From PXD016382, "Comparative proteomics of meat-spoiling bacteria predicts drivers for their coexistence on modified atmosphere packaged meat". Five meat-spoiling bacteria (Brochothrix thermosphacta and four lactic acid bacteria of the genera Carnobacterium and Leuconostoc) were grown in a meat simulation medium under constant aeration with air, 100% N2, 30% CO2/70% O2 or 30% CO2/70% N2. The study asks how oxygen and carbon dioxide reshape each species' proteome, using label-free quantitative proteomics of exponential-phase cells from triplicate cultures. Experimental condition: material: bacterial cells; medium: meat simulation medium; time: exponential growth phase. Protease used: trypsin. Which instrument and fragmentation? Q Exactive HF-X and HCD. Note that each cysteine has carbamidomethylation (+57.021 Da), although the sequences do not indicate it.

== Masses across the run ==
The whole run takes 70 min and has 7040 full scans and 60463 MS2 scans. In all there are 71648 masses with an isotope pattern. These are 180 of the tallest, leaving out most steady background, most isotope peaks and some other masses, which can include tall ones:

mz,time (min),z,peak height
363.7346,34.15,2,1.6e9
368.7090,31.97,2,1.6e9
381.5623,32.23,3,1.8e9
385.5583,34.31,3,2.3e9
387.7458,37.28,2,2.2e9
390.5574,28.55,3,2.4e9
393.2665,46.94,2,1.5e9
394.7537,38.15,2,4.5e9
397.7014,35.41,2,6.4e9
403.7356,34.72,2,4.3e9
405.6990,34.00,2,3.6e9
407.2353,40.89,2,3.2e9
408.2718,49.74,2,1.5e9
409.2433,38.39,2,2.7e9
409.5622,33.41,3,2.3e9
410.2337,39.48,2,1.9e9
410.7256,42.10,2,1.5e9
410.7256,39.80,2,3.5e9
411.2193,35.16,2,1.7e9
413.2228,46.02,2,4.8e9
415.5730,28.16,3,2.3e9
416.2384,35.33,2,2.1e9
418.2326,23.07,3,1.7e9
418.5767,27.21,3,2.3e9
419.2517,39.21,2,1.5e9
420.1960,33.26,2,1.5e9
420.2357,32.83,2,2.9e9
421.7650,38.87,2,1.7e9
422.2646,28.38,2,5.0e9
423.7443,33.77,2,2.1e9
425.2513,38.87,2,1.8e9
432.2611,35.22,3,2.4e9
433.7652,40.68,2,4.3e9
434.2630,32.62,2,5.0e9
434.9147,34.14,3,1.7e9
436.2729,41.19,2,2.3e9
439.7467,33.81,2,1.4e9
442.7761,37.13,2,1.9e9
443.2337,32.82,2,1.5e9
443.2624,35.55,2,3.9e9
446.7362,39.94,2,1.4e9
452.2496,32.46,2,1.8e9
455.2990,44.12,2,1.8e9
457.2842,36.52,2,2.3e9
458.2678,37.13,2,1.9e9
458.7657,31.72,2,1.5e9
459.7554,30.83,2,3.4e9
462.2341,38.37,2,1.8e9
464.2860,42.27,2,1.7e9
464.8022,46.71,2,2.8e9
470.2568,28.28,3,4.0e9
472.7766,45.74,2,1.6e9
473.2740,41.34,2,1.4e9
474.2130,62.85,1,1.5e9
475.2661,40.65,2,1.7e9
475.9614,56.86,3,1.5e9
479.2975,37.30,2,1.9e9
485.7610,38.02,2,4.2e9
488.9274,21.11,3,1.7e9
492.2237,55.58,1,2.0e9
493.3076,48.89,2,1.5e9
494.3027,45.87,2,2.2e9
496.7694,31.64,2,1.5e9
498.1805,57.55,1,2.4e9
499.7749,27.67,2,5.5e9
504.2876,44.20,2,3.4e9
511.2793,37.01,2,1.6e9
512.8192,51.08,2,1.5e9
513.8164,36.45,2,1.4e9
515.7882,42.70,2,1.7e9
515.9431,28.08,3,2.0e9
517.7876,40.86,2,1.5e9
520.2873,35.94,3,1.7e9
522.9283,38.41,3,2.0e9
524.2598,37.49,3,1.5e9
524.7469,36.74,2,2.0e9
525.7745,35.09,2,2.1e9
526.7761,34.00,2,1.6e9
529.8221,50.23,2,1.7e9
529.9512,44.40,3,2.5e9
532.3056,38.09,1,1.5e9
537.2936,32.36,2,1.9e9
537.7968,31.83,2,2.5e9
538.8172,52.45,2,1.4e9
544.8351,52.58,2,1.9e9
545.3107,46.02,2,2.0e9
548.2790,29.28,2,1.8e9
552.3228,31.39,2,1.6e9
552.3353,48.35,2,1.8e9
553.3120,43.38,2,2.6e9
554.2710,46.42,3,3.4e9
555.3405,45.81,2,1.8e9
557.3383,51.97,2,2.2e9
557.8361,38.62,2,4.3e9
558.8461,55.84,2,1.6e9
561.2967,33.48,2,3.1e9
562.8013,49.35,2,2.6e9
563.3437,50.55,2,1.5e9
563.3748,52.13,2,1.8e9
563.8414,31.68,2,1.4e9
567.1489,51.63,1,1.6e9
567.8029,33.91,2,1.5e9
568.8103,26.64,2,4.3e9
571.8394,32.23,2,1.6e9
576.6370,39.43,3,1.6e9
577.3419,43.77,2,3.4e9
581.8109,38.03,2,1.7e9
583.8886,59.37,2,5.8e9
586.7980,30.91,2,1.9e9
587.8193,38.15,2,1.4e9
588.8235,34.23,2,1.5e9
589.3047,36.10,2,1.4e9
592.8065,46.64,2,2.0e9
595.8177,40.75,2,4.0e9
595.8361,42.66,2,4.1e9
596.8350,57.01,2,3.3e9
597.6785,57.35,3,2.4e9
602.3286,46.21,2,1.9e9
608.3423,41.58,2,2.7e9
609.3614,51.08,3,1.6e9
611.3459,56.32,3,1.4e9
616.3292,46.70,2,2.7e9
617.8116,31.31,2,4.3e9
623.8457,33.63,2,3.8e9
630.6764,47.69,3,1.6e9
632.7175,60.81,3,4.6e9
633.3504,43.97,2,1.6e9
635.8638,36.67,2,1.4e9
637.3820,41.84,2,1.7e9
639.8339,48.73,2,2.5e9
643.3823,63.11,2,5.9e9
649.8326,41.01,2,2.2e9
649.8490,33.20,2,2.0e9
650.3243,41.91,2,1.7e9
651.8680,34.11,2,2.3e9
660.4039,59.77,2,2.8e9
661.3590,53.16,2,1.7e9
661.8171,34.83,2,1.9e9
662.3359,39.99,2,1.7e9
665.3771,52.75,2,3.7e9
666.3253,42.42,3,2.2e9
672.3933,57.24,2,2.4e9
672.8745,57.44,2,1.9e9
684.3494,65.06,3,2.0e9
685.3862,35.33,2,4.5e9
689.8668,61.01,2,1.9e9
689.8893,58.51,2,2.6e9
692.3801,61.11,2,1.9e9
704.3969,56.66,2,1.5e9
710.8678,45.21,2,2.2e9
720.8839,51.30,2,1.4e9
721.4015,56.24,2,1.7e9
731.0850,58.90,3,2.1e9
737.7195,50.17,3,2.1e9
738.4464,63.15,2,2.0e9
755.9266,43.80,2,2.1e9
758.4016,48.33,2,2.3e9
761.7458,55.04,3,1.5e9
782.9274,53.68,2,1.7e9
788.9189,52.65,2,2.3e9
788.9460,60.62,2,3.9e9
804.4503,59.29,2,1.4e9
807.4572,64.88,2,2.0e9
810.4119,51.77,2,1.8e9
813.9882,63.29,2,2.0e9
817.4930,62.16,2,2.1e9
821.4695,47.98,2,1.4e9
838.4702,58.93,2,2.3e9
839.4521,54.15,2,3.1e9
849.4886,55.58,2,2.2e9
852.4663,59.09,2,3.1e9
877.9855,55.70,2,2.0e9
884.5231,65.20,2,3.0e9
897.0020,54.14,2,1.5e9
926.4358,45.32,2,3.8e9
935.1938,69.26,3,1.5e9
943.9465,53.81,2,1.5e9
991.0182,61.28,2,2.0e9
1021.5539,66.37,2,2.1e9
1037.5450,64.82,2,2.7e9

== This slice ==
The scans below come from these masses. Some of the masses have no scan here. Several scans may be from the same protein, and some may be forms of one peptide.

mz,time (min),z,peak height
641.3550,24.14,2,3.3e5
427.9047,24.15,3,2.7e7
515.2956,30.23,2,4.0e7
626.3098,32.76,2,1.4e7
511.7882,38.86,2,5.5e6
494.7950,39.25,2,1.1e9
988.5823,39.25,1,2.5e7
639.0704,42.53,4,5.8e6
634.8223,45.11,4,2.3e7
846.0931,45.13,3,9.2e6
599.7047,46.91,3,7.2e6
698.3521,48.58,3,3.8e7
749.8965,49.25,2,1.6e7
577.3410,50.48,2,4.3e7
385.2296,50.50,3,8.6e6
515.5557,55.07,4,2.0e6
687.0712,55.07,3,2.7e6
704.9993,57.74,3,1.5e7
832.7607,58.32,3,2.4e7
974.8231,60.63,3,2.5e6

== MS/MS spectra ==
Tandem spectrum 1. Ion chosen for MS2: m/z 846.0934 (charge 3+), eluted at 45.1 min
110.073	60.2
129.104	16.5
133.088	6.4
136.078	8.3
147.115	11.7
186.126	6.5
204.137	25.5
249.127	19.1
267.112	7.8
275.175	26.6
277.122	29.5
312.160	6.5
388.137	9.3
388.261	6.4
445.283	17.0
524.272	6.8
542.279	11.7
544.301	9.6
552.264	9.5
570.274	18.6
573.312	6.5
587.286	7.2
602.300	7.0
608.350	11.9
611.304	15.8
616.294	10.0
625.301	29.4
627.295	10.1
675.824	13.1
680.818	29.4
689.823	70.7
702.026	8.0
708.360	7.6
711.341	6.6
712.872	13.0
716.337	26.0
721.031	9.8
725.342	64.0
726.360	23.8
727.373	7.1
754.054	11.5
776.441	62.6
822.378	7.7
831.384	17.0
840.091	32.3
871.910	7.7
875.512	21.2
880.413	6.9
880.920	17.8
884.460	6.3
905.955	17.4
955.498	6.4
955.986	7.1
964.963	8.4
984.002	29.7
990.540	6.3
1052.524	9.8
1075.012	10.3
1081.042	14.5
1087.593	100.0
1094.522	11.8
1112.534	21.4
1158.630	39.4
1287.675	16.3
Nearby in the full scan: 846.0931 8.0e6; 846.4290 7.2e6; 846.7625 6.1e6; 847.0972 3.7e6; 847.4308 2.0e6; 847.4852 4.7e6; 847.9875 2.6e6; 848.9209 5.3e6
Suggested sequence: EFVGHGVGPTMHEAPDVPAYGLAGK
Assignment confidence: 99%
From: Methionine aminopeptidase (map, A0A1D2LYX7)
Ion assignments:
147.12	y1
204.14	y2
275.18	y3
388.26	y4
445.28	y5
608.35	y6
776.44	y8
875.51	y9
990.54	y10
1087.59	y11
544.30	y11(2+)
1158.63	y12
1287.68	y13
712.87	y14(2+)
905.96	y18(2+)
955.50	y19(2+)
984.00	y20(2+)
1052.52	y21(2+)
1081.04	y22(2+)
721.03	y22(3+)
754.05	y23(3+)
277.12	b2
570.27	b5
627.30	b6
726.36	b7
1112.53	b11
625.30	b12(2+)
689.82	b13(2+)
725.34	b14(2+)
831.38	b16(2+)
880.92	b17(2+)
964.96	b19(2+)
1075.01	b21(2+)
129.10	y1-H2O
186.13	y2-H2O
552.26	b5-H2O
708.36	b7-H2O
1094.52	b11-H2O
616.29	b12-H2O(2+)
680.82	b13-H2O(2+)
716.34	b14-H2O(2+)
822.38	b16-H2O(2+)
871.91	b17-H2O(2+)
249.13	a2
542.28	a5
840.09	precursor-H2O(3+)
267.11	internal HE
312.16	internal PDV
573.31	internal PAYGLA
110.07	immonium H
136.08	immonium Y

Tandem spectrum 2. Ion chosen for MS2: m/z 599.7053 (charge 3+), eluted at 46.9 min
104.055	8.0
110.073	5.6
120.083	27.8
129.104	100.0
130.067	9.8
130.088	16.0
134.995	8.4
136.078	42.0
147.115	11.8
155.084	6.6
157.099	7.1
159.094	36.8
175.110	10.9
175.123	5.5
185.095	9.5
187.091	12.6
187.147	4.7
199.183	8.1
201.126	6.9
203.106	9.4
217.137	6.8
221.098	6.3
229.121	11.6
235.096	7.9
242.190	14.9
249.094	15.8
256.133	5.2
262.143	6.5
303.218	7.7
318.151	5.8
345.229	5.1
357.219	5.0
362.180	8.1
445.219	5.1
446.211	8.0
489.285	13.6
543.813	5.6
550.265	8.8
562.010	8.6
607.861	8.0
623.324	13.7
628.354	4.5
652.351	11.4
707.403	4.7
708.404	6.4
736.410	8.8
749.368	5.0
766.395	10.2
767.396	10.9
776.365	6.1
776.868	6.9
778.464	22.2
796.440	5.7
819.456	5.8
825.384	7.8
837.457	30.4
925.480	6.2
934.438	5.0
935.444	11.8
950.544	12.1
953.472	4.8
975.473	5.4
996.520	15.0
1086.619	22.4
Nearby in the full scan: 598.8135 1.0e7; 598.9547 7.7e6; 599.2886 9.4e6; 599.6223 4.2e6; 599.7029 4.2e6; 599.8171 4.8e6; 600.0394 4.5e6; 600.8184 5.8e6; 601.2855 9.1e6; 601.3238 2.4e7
Suggested sequence: LKDIIKPGITTLEIDK
Assignment confidence: 90%
From: Methionine aminopeptidase (map, A0A1D2LYX7)
Ion assignments:
147.12	y1
262.14	y2
819.46	y7
1086.62	y10
543.81	y10(2+)
607.86	y11(2+)
778.46	y14(2+)
562.01	y15(3+)
242.19	b2
357.22	b3
129.10	y1-H2O
130.09	y1-NH3
Probably mixed in: M[Oxidation]TITIYDVAR [z=2] - y1 175.12, b2 249.09, y3 345.23, b3 362.18, y5 623.32, y6 736.41, y7 837.46, y8 950.54, b8 953.47

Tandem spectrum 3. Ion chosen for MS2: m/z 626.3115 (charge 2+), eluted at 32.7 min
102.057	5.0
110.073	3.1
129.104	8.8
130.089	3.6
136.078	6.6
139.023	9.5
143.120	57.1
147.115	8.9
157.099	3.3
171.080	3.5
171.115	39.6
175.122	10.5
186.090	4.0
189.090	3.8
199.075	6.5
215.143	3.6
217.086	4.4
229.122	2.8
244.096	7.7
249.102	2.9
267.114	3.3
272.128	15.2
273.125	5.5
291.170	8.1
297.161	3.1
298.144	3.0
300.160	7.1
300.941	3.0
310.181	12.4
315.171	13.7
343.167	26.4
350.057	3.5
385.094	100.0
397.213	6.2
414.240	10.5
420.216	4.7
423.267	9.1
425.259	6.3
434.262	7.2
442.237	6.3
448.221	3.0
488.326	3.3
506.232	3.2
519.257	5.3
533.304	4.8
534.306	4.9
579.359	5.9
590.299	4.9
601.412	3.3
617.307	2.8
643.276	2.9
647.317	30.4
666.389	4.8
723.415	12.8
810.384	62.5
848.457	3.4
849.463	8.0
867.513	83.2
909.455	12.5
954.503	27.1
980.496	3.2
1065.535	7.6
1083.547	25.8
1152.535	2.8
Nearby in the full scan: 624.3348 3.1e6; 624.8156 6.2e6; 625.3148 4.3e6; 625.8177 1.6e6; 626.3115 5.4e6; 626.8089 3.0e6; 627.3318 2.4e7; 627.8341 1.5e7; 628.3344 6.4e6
Suggested sequence: VGDAVYGAASADR
Assignment confidence: 99%
From: NADPH:quinone reductase (CNY62_03590, A0A1D2KBN5)
Ion assignments:
175.12	y1
448.22	y4
519.26	y5
590.30	y6
647.32	y7
810.38	y8
909.46	y9
980.50	y10
1152.54	y12
157.10	b2
272.13	b3
343.17	b4
442.24	b5
273.13	y2-NH3
129.10	a2
315.17	a4
414.24	a5
617.31	precursor-H2O(2+)
244.10	internal GDA
136.08	immonium Y

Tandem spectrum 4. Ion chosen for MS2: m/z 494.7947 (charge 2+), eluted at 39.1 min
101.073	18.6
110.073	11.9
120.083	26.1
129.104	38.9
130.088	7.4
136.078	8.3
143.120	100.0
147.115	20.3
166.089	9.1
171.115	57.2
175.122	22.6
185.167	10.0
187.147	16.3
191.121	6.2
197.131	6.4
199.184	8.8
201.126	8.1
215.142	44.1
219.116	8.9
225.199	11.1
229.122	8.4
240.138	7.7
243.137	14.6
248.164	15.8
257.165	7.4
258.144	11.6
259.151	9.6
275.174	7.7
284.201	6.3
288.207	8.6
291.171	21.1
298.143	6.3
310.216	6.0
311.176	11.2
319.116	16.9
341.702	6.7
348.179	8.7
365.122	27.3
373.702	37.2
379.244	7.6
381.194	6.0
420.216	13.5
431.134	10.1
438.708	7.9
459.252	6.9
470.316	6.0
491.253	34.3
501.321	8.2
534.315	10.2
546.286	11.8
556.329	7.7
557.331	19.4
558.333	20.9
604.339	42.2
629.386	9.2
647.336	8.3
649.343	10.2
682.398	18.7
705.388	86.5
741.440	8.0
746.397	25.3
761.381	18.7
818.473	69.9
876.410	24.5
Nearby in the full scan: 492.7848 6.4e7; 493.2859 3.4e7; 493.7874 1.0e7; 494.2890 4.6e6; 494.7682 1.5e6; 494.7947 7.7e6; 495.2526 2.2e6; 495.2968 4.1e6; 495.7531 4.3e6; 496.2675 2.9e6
Suggested sequence: AVITLAEGSK
Assignment confidence: 99%
From: Large ribosomal subunit protein uL23 (rplW, A0A1D2LV84)
Ion assignments:
147.12	y1
291.17	y3
420.22	y4
491.25	y5
604.34	y6
705.39	y7
818.47	y8
171.12	b2
284.20	b3
129.10	y1-H2O
130.09	y1-NH3
143.12	a2

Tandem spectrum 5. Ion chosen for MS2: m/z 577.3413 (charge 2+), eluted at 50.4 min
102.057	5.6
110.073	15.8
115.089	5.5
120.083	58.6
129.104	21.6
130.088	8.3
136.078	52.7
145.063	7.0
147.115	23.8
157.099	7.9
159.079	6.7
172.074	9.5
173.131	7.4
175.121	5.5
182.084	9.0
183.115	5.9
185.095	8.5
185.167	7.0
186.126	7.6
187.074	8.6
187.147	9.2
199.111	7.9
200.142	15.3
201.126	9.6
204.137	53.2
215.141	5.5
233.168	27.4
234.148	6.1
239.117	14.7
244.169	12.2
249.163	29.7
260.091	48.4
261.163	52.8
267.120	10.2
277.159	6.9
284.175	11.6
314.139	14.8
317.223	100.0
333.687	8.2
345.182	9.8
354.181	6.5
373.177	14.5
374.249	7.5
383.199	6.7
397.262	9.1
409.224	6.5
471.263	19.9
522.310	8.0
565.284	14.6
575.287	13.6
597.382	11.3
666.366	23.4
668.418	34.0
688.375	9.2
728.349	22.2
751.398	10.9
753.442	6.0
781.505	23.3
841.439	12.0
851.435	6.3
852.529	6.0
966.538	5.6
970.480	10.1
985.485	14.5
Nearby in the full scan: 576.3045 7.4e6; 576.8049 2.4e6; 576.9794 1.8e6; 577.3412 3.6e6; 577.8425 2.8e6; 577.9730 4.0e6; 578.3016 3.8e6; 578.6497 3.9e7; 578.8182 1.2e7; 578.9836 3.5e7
Suggested sequence: SGDLLASIHLK
Assignment confidence: 99%
From: Methionine aminopeptidase (map, A0A1D2LYX7)
Ion assignments:
147.12	y1
397.26	y3
597.38	y5
668.42	y6
781.51	y7
145.06	b2
260.09	b3
373.18	b4
129.10	y1-H2O
130.09	y1-NH3
345.18	a4
110.07	immonium H

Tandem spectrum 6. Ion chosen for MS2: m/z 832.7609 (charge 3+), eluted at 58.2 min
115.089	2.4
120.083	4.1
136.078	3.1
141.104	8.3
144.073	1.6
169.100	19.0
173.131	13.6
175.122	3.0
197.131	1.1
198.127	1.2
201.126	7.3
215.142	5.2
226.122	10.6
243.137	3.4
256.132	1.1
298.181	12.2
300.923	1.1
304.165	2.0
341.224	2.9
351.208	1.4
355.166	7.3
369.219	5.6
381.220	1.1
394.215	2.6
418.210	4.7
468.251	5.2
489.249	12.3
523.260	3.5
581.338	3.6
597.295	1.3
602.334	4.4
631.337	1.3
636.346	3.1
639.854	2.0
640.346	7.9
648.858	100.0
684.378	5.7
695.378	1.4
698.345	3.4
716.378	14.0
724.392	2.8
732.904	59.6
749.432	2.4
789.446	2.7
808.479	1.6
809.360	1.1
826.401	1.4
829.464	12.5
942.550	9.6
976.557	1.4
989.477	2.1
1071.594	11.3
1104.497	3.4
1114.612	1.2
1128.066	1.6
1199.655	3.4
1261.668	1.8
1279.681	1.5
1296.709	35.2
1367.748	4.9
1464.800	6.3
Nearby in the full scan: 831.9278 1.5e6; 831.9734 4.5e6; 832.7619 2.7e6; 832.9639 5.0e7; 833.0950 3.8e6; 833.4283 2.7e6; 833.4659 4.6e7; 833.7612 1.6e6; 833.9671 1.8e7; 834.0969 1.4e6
Suggested sequence: ELINSLHPDLFIDYQTTDFSK
Assignment confidence: 90%
From: NADPH:quinone reductase (CNY62_03590, A0A1D2KBN5)
Ion assignments:
381.22	y3
597.30	y5
698.35	y6
826.40	y7
989.48	y8
1104.50	y9
243.14	b2
1279.68	b11
640.35	b11(2+)
1114.61	b10-H2O
1261.67	b11-H2O
631.34	b11-H2O(2+)
215.14	a2
120.08	immonium F
136.08	immonium Y

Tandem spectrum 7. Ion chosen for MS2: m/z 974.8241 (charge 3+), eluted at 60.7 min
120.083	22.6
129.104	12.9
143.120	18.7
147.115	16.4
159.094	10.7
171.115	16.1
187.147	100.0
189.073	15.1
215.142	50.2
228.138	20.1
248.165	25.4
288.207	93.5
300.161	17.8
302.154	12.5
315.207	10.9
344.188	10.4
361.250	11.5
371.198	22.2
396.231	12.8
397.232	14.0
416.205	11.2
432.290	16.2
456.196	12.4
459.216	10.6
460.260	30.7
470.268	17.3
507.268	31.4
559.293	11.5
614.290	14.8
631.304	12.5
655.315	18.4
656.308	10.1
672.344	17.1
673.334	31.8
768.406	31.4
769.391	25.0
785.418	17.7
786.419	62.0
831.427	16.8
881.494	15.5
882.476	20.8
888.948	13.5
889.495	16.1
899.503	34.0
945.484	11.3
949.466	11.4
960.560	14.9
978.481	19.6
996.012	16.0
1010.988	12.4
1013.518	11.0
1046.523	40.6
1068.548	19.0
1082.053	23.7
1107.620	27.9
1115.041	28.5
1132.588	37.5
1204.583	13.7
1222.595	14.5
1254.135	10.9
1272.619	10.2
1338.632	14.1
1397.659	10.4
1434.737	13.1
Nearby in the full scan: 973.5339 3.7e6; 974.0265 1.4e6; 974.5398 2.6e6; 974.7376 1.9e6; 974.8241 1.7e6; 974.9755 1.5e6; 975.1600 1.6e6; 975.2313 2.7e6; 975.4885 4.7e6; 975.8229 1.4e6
Suggested sequence: MGLNGWTATTIDGGLSCQFEHTLAITK
Assignment confidence: 99%
From: Methionine aminopeptidase (map, A0A1D2LYX7)
Ion assignments:
147.12	y1
248.17	y2
361.25	y3
432.29	y4
1434.74	y12
831.43	y15(2+)
888.95	y16(2+)
945.48	y17(2+)
996.01	y18(2+)
1046.52	y19(2+)
1082.05	y20(2+)
1132.59	y21(2+)
1254.14	y23(2+)
189.07	b2
302.15	b3
416.21	b4
129.10	y1-H2O
315.21	y6-NH3(2+)
456.20	b5-NH3
1272.62	b24-H2O(2+)
228.14	internal GGL
120.08	immonium F
159.09	immonium W

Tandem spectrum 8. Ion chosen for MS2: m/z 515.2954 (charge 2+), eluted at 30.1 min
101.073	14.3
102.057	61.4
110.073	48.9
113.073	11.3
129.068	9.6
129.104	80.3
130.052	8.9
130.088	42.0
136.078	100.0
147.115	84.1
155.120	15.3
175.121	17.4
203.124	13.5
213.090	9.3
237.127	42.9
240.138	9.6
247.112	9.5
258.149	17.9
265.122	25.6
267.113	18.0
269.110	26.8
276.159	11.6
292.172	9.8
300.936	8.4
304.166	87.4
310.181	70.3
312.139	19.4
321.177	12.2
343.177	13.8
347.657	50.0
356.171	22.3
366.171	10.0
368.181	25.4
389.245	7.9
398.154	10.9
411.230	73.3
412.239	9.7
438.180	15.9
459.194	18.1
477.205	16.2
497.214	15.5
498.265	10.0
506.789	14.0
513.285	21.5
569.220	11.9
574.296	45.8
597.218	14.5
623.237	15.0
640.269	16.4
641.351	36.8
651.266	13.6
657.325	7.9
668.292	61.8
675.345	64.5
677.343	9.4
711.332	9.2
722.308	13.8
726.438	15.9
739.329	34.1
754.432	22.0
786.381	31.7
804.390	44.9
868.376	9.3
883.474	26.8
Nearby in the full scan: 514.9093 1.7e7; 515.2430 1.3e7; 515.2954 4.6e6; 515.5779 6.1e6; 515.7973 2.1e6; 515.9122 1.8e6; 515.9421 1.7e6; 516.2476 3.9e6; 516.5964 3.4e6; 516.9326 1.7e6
Suggested sequence: RADGIQLEK
Assignment confidence: 98%
From: NADPH:quinone reductase (CNY62_03590, A0A1D2KBN5)
Ion assignments:
147.12	y1
276.16	y2
389.25	y3
343.18	b3
513.29	b5
641.35	b6
321.18	b6(2+)
754.43	b7
883.47	b8
129.10	y1-H2O
130.09	y1-NH3
258.15	y2-H2O
726.44	a7
101.07	immonium Q
102.06	immonium E
Probably mixed in: VMHENGAETYTYK [z=3] - y2 310.18, b3 368.18, y3 411.23, y4 574.30, b6 668.29, y5 675.35, b7 739.33, y6 804.39, b8 868.38

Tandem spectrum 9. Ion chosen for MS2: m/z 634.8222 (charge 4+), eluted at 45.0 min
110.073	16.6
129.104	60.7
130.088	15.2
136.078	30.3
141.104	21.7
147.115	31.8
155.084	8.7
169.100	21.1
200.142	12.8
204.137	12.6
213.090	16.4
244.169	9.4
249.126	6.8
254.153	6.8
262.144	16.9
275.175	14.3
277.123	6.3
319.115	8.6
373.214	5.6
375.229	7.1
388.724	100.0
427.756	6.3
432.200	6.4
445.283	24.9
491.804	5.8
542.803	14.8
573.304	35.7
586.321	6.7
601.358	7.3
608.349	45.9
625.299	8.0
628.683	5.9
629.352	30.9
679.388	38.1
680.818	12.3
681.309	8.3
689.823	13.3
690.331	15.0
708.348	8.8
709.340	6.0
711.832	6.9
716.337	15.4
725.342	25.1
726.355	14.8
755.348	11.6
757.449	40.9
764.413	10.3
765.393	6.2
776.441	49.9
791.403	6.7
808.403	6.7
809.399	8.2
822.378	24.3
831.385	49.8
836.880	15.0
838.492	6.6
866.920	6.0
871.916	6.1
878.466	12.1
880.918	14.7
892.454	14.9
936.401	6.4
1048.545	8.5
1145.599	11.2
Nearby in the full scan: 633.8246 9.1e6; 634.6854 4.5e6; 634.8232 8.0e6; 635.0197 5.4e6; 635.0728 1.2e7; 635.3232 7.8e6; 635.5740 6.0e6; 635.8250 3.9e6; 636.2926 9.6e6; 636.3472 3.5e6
Same neutral mass as scan 1, at another charge and at about the same time. Shared peaks include that scan's b16(2+), b17(2+), y1, y2, y3, y5, y6 and y8.
Suggested sequence: EFVGHGVGPTMHEAPDVPAYGLAGK
Assignment confidence: 99%
From: Methionine aminopeptidase (map, A0A1D2LYX7)
Ion assignments:
147.12	y1
204.14	y2
275.18	y3
445.28	y5
608.35	y6
679.39	y7
776.44	y8
388.72	y8(2+)
277.12	b2
625.30	b12(2+)
689.82	b13(2+)
725.34	b14(2+)
831.39	b16(2+)
880.92	b17(2+)
129.10	y1-H2O
130.09	y1-NH3
680.82	b13-H2O(2+)
716.34	b14-H2O(2+)
822.38	b16-H2O(2+)
871.92	b17-H2O(2+)
249.13	a2
141.10	internal AP-CO
155.08	internal GP
169.10	internal AP
213.09	internal PD
254.15	internal VGP
110.07	immonium H
136.08	immonium Y
690.33	b13(2+) 13C

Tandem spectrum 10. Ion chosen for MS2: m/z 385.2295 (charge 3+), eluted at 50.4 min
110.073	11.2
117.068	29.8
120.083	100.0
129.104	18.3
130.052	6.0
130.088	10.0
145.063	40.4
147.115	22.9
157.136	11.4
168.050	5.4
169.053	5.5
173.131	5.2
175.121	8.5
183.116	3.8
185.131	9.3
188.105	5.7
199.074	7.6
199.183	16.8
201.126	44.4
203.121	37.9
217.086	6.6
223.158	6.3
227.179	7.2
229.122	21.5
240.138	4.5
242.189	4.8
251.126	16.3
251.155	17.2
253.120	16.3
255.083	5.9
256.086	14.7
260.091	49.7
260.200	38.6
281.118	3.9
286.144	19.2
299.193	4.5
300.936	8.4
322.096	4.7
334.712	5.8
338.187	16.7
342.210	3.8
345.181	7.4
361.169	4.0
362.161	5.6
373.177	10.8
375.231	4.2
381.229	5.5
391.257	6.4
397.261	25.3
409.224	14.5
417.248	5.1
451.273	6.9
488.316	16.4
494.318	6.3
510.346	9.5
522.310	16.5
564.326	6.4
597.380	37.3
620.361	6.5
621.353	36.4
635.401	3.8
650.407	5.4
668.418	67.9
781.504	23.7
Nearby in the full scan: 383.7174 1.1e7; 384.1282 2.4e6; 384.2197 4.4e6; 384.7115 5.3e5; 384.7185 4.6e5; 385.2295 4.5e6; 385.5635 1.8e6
Same neutral mass as scan 5, in a different charge state and at about the same time. Recurring here: scan 5's b2, b3, b4, y1, y3, y5, y6 and y7.
Suggested sequence: SGDLLASIHLK
Assignment confidence: 99%
From: Methionine aminopeptidase (map, A0A1D2LYX7)
Ion assignments:
147.12	y1
260.20	y2
397.26	y3
510.35	y4
597.38	y5
299.19	y5(2+)
668.42	y6
334.71	y6(2+)
781.50	y7
391.26	y7(2+)
145.06	b2
260.09	b3
373.18	b4
129.10	y1-H2O
130.09	y1-NH3
242.19	y2-H2O
650.41	y6-H2O
117.07	a2
345.18	a4
286.14	internal GDL
338.19	internal SIH
342.21	internal DLL
409.22	internal ASIH
451.27	internal SIHL
110.07	immonium H

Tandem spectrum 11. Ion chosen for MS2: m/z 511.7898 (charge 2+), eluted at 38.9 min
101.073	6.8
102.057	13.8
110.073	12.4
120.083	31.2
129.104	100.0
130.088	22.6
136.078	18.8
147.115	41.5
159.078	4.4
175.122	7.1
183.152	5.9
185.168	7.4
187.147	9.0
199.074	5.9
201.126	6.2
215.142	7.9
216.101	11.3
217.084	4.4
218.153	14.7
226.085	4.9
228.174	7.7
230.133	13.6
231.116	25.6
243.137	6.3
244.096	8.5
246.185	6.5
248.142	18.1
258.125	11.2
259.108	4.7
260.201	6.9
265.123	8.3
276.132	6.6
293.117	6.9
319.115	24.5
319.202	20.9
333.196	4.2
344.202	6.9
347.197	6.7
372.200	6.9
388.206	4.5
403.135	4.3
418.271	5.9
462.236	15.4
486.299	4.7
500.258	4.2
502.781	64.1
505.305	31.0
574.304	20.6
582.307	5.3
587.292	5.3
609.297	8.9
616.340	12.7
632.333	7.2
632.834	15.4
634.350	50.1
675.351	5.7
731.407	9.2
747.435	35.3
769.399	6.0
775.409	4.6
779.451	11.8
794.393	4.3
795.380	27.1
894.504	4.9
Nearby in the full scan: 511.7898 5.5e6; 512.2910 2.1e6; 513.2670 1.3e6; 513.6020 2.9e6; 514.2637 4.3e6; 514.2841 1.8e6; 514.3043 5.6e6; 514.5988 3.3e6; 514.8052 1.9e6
Suggested sequence: QFIESVTAK
Assignment confidence: 99%
From: MarR family transcriptional regulator (BTBSAS_10039, A0A1D2JW39)
Ion assignments:
147.12	y1
218.15	y2
319.20	y3
418.27	y4
505.31	y5
634.35	y6
747.44	y7
894.50	y8
129.10	y1-H2O
130.09	y1-NH3
201.13	y2-NH3
616.34	y6-H2O
258.13	b2-H2O
259.11	b2-NH3
372.20	b3-NH3
500.26	b4-H2O
587.29	b5-H2O
101.07	a1
248.14	a2
502.78	precursor-H2O(2+)
199.07	internal ES-H2O
215.14	internal IE-CO
217.08	internal ES
243.14	internal IE
102.06	immonium E
120.08	immonium F

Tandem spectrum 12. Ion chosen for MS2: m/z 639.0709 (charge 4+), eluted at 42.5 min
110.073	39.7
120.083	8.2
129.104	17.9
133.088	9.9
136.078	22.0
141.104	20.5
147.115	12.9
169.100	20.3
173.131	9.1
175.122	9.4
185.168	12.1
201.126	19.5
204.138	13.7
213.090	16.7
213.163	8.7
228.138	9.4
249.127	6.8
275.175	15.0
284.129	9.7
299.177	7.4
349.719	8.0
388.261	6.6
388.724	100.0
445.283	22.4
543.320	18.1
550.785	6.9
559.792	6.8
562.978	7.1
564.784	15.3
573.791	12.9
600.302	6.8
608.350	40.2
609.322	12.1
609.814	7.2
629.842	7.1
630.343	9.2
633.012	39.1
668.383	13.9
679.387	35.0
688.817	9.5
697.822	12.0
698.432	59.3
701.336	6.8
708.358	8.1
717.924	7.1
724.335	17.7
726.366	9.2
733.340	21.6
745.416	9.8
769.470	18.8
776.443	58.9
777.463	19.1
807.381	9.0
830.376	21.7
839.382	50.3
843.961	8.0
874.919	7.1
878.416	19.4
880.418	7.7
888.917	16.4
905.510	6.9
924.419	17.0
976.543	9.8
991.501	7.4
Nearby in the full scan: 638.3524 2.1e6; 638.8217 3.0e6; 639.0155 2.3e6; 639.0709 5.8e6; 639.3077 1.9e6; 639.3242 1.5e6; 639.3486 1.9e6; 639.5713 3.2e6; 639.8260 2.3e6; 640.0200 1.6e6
Suggested sequence: EFVGHGVGPTM[Oxidation]HEAPDVPAYGLAGK with an M+1 precursor
Assignment confidence: 85%
Alternatives: EFVGHGVGPTMH[Oxidation]EAPDVPAYGLAGK with an M+1 precursor (prob. 10%)
From: Methionine aminopeptidase (map, A0A1D2LYX7)
Ion assignments under the best match:
147.12	y1
204.14	y2
275.18	y3
388.26	y4
445.28	y5
608.35	y6
679.39	y7
776.44	y8
388.72	y8(2+)
726.37	b7
697.82	b13(2+)
733.34	b14(2+)
839.38	b16(2+)
888.92	b17(2+)
129.10	y1-H2O
708.36	b7-H2O
688.82	b13-H2O(2+)
724.34	b14-H2O(2+)
830.38	b16-H2O(2+)
249.13	a2
141.10	internal AP-CO
169.10	internal AP
213.09	internal PD
284.13	internal APD
299.18	internal GLAG
110.07	immonium H
120.08	immonium F
136.08	immonium Y

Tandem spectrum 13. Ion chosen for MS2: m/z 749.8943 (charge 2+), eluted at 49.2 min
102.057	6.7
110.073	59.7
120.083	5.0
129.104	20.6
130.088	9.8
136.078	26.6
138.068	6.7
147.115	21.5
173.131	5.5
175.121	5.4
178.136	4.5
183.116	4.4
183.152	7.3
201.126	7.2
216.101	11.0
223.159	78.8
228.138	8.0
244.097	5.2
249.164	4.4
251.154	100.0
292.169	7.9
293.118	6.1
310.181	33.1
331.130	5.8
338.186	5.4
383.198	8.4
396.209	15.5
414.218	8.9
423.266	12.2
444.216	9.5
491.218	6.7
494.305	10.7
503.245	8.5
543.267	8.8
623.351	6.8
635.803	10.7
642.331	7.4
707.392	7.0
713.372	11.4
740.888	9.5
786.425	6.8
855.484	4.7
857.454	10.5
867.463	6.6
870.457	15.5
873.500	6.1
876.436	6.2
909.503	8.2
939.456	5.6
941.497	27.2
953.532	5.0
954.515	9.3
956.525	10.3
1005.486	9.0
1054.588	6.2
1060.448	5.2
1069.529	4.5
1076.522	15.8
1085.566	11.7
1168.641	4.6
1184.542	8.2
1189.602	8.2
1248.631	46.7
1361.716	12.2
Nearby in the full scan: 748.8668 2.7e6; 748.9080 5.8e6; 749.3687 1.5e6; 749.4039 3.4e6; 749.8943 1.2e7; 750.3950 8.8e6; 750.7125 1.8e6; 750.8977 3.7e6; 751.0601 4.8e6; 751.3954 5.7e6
Suggested sequence: HLYEVAYEALYK
Assignment confidence: 99%
From: Methionine aminopeptidase (map, A0A1D2LYX7)
Ion assignments:
147.12	y1
310.18	y2
423.27	y3
494.31	y4
623.35	y5
857.45	y7
956.53	y8
1085.57	y9
1248.63	y10
1361.72	y11
251.15	b2
414.22	b3
543.27	b4
642.33	b5
713.37	b6
876.44	b7
1005.49	b8
503.25	b8(2+)
1076.52	b9
1189.60	b10
129.10	y1-H2O
130.09	y1-NH3
292.17	y2-H2O
396.21	b3-H2O
223.16	a2
740.89	precursor-H2O(2+)
293.12	internal YE
102.06	immonium E
110.07	immonium H
136.08	immonium Y

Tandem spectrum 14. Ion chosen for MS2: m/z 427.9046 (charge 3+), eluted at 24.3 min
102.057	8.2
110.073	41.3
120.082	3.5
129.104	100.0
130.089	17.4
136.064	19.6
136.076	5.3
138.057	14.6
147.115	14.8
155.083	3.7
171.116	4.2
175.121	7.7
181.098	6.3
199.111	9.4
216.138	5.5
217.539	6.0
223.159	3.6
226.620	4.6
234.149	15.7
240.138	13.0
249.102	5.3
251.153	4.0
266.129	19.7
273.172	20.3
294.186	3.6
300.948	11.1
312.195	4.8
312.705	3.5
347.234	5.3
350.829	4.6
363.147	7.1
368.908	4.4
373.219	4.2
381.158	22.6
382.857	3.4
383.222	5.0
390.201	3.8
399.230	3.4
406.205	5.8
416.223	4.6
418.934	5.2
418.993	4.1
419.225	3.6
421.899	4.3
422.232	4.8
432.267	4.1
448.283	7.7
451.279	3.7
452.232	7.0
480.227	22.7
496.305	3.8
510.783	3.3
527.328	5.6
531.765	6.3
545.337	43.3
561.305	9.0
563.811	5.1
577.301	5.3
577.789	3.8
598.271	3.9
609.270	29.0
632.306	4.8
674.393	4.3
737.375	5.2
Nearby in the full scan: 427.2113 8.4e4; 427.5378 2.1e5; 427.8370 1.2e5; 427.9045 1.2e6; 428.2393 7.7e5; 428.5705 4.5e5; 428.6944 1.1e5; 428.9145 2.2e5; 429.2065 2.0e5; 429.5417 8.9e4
Suggested sequence: HQDVEKPTISK
Assignment confidence: 99%
From: MarR family transcriptional regulator (BTBSAS_10039, A0A1D2JW39)
Ion assignments:
147.12	y1
234.15	y2
347.23	y3
448.28	y4
545.34	y5
273.17	y5(2+)
451.28	y8(2+)
266.13	b2
381.16	b3
480.23	b4
609.27	b5
737.38	b6
129.10	y1-H2O
130.09	y1-NH3
216.14	y2-H2O
527.33	y5-H2O
563.81	y10-H2O(2+)
249.10	b2-NH3
363.15	b3-H2O
452.23	a4
421.90	precursor-H2O(3+)
422.23	precursor-NH3(3+)
171.12	internal PT-CO
181.10	internal PT-H2O
199.11	internal PT
294.19	internal PTI-H2O
312.20	internal PTI
399.23	internal PTIS
102.06	immonium E
110.07	immonium H

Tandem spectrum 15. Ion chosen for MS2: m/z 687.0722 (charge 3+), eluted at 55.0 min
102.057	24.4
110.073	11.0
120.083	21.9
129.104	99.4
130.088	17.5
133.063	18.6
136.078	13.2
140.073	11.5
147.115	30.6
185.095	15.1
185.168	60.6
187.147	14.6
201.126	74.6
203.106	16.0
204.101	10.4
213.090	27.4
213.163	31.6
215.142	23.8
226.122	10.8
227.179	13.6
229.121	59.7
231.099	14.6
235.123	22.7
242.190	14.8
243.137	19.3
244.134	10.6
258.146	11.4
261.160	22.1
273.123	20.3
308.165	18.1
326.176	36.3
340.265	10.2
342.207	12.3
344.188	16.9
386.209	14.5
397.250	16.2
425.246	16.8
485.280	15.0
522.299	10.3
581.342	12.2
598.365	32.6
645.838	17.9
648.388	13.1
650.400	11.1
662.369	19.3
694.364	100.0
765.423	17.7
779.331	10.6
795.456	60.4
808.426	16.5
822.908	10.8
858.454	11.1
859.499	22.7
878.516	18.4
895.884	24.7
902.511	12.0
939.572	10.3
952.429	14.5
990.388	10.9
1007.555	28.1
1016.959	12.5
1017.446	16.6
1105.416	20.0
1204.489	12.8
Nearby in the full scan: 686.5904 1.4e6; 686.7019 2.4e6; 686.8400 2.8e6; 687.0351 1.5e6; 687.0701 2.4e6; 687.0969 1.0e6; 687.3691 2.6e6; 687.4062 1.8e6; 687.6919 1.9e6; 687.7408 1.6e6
Suggested sequence: DIIKPGITTLEIDKFVEK
Assignment confidence: 90%
From: Methionine aminopeptidase (map, A0A1D2LYX7)
Ion assignments:
147.12	y1
522.30	y4
650.40	y5
765.42	y6
878.52	y7
1007.56	y8
795.46	y14(2+)
859.50	y15(2+)
229.12	b2
342.21	b3
939.57	b9
129.10	y1-H2O
130.09	y1-NH3
258.15	y2-H2O
201.13	a2
326.18	internal TLE-H2O
344.19	internal TLE
102.06	immonium E
120.08	immonium F

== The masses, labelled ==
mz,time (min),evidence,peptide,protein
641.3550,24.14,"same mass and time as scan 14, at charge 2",HQDVEKPTISK,MarR family transcriptional regulator (A0A1D2JW39)
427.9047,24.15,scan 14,HQDVEKPTISK,MarR family transcriptional regulator (A0A1D2JW39)
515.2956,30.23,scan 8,RADGIQLEK,NADPH:quinone reductase (A0A1D2KBN5)
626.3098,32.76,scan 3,VGDAVYGAASADR,NADPH:quinone reductase (A0A1D2KBN5)
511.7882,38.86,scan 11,QFIESVTAK,MarR family transcriptional regulator (A0A1D2JW39)
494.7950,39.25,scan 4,AVITLAEGSK,rplW
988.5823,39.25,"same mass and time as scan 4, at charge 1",AVITLAEGSK,rplW
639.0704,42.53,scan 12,EFVGHGVGPTM[Oxidation]HEAPDVPAYGLAGK with an M+1 precursor (site uncertain),map
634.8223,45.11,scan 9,EFVGHGVGPTMHEAPDVPAYGLAGK,map
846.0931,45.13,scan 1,EFVGHGVGPTMHEAPDVPAYGLAGK,map
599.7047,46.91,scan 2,LKDIIKPGITTLEIDK,map
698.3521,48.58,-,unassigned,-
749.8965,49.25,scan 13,HLYEVAYEALYK,map
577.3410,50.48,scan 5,SGDLLASIHLK,map
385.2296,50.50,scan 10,SGDLLASIHLK,map
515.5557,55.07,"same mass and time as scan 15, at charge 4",DIIKPGITTLEIDKFVEK,map
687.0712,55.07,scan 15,DIIKPGITTLEIDKFVEK,map
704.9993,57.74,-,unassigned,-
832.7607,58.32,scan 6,ELINSLHPDLFIDYQTTDFSK,NADPH:quinone reductase (A0A1D2KBN5)
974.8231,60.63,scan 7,MGLNGWTATTIDGGLSCQFEHTLAITK,map

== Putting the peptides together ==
- Scans 1, 2, 5, 7, 9, 10, 12, 13 and 15: 6 peptides of Methionine aminopeptidase (map, A0A1D2LYX7). These scans cover residues 16-46, 121-132, 164-188 and 213-239 of its 254 residues.
- Scans 3, 6 and 8: 3 peptides of NADPH:quinone reductase (CNY62_03590, A0A1D2KBN5). These scans cover residues 83-95, 182-202 and 281-289 of its 337 residues.
- Scans 11 and 14: 2 peptides of MarR family transcriptional regulator (BTBSAS_10039, A0A1D2JW39). These scans cover residues 56-66 and 128-136 of its 137 residues.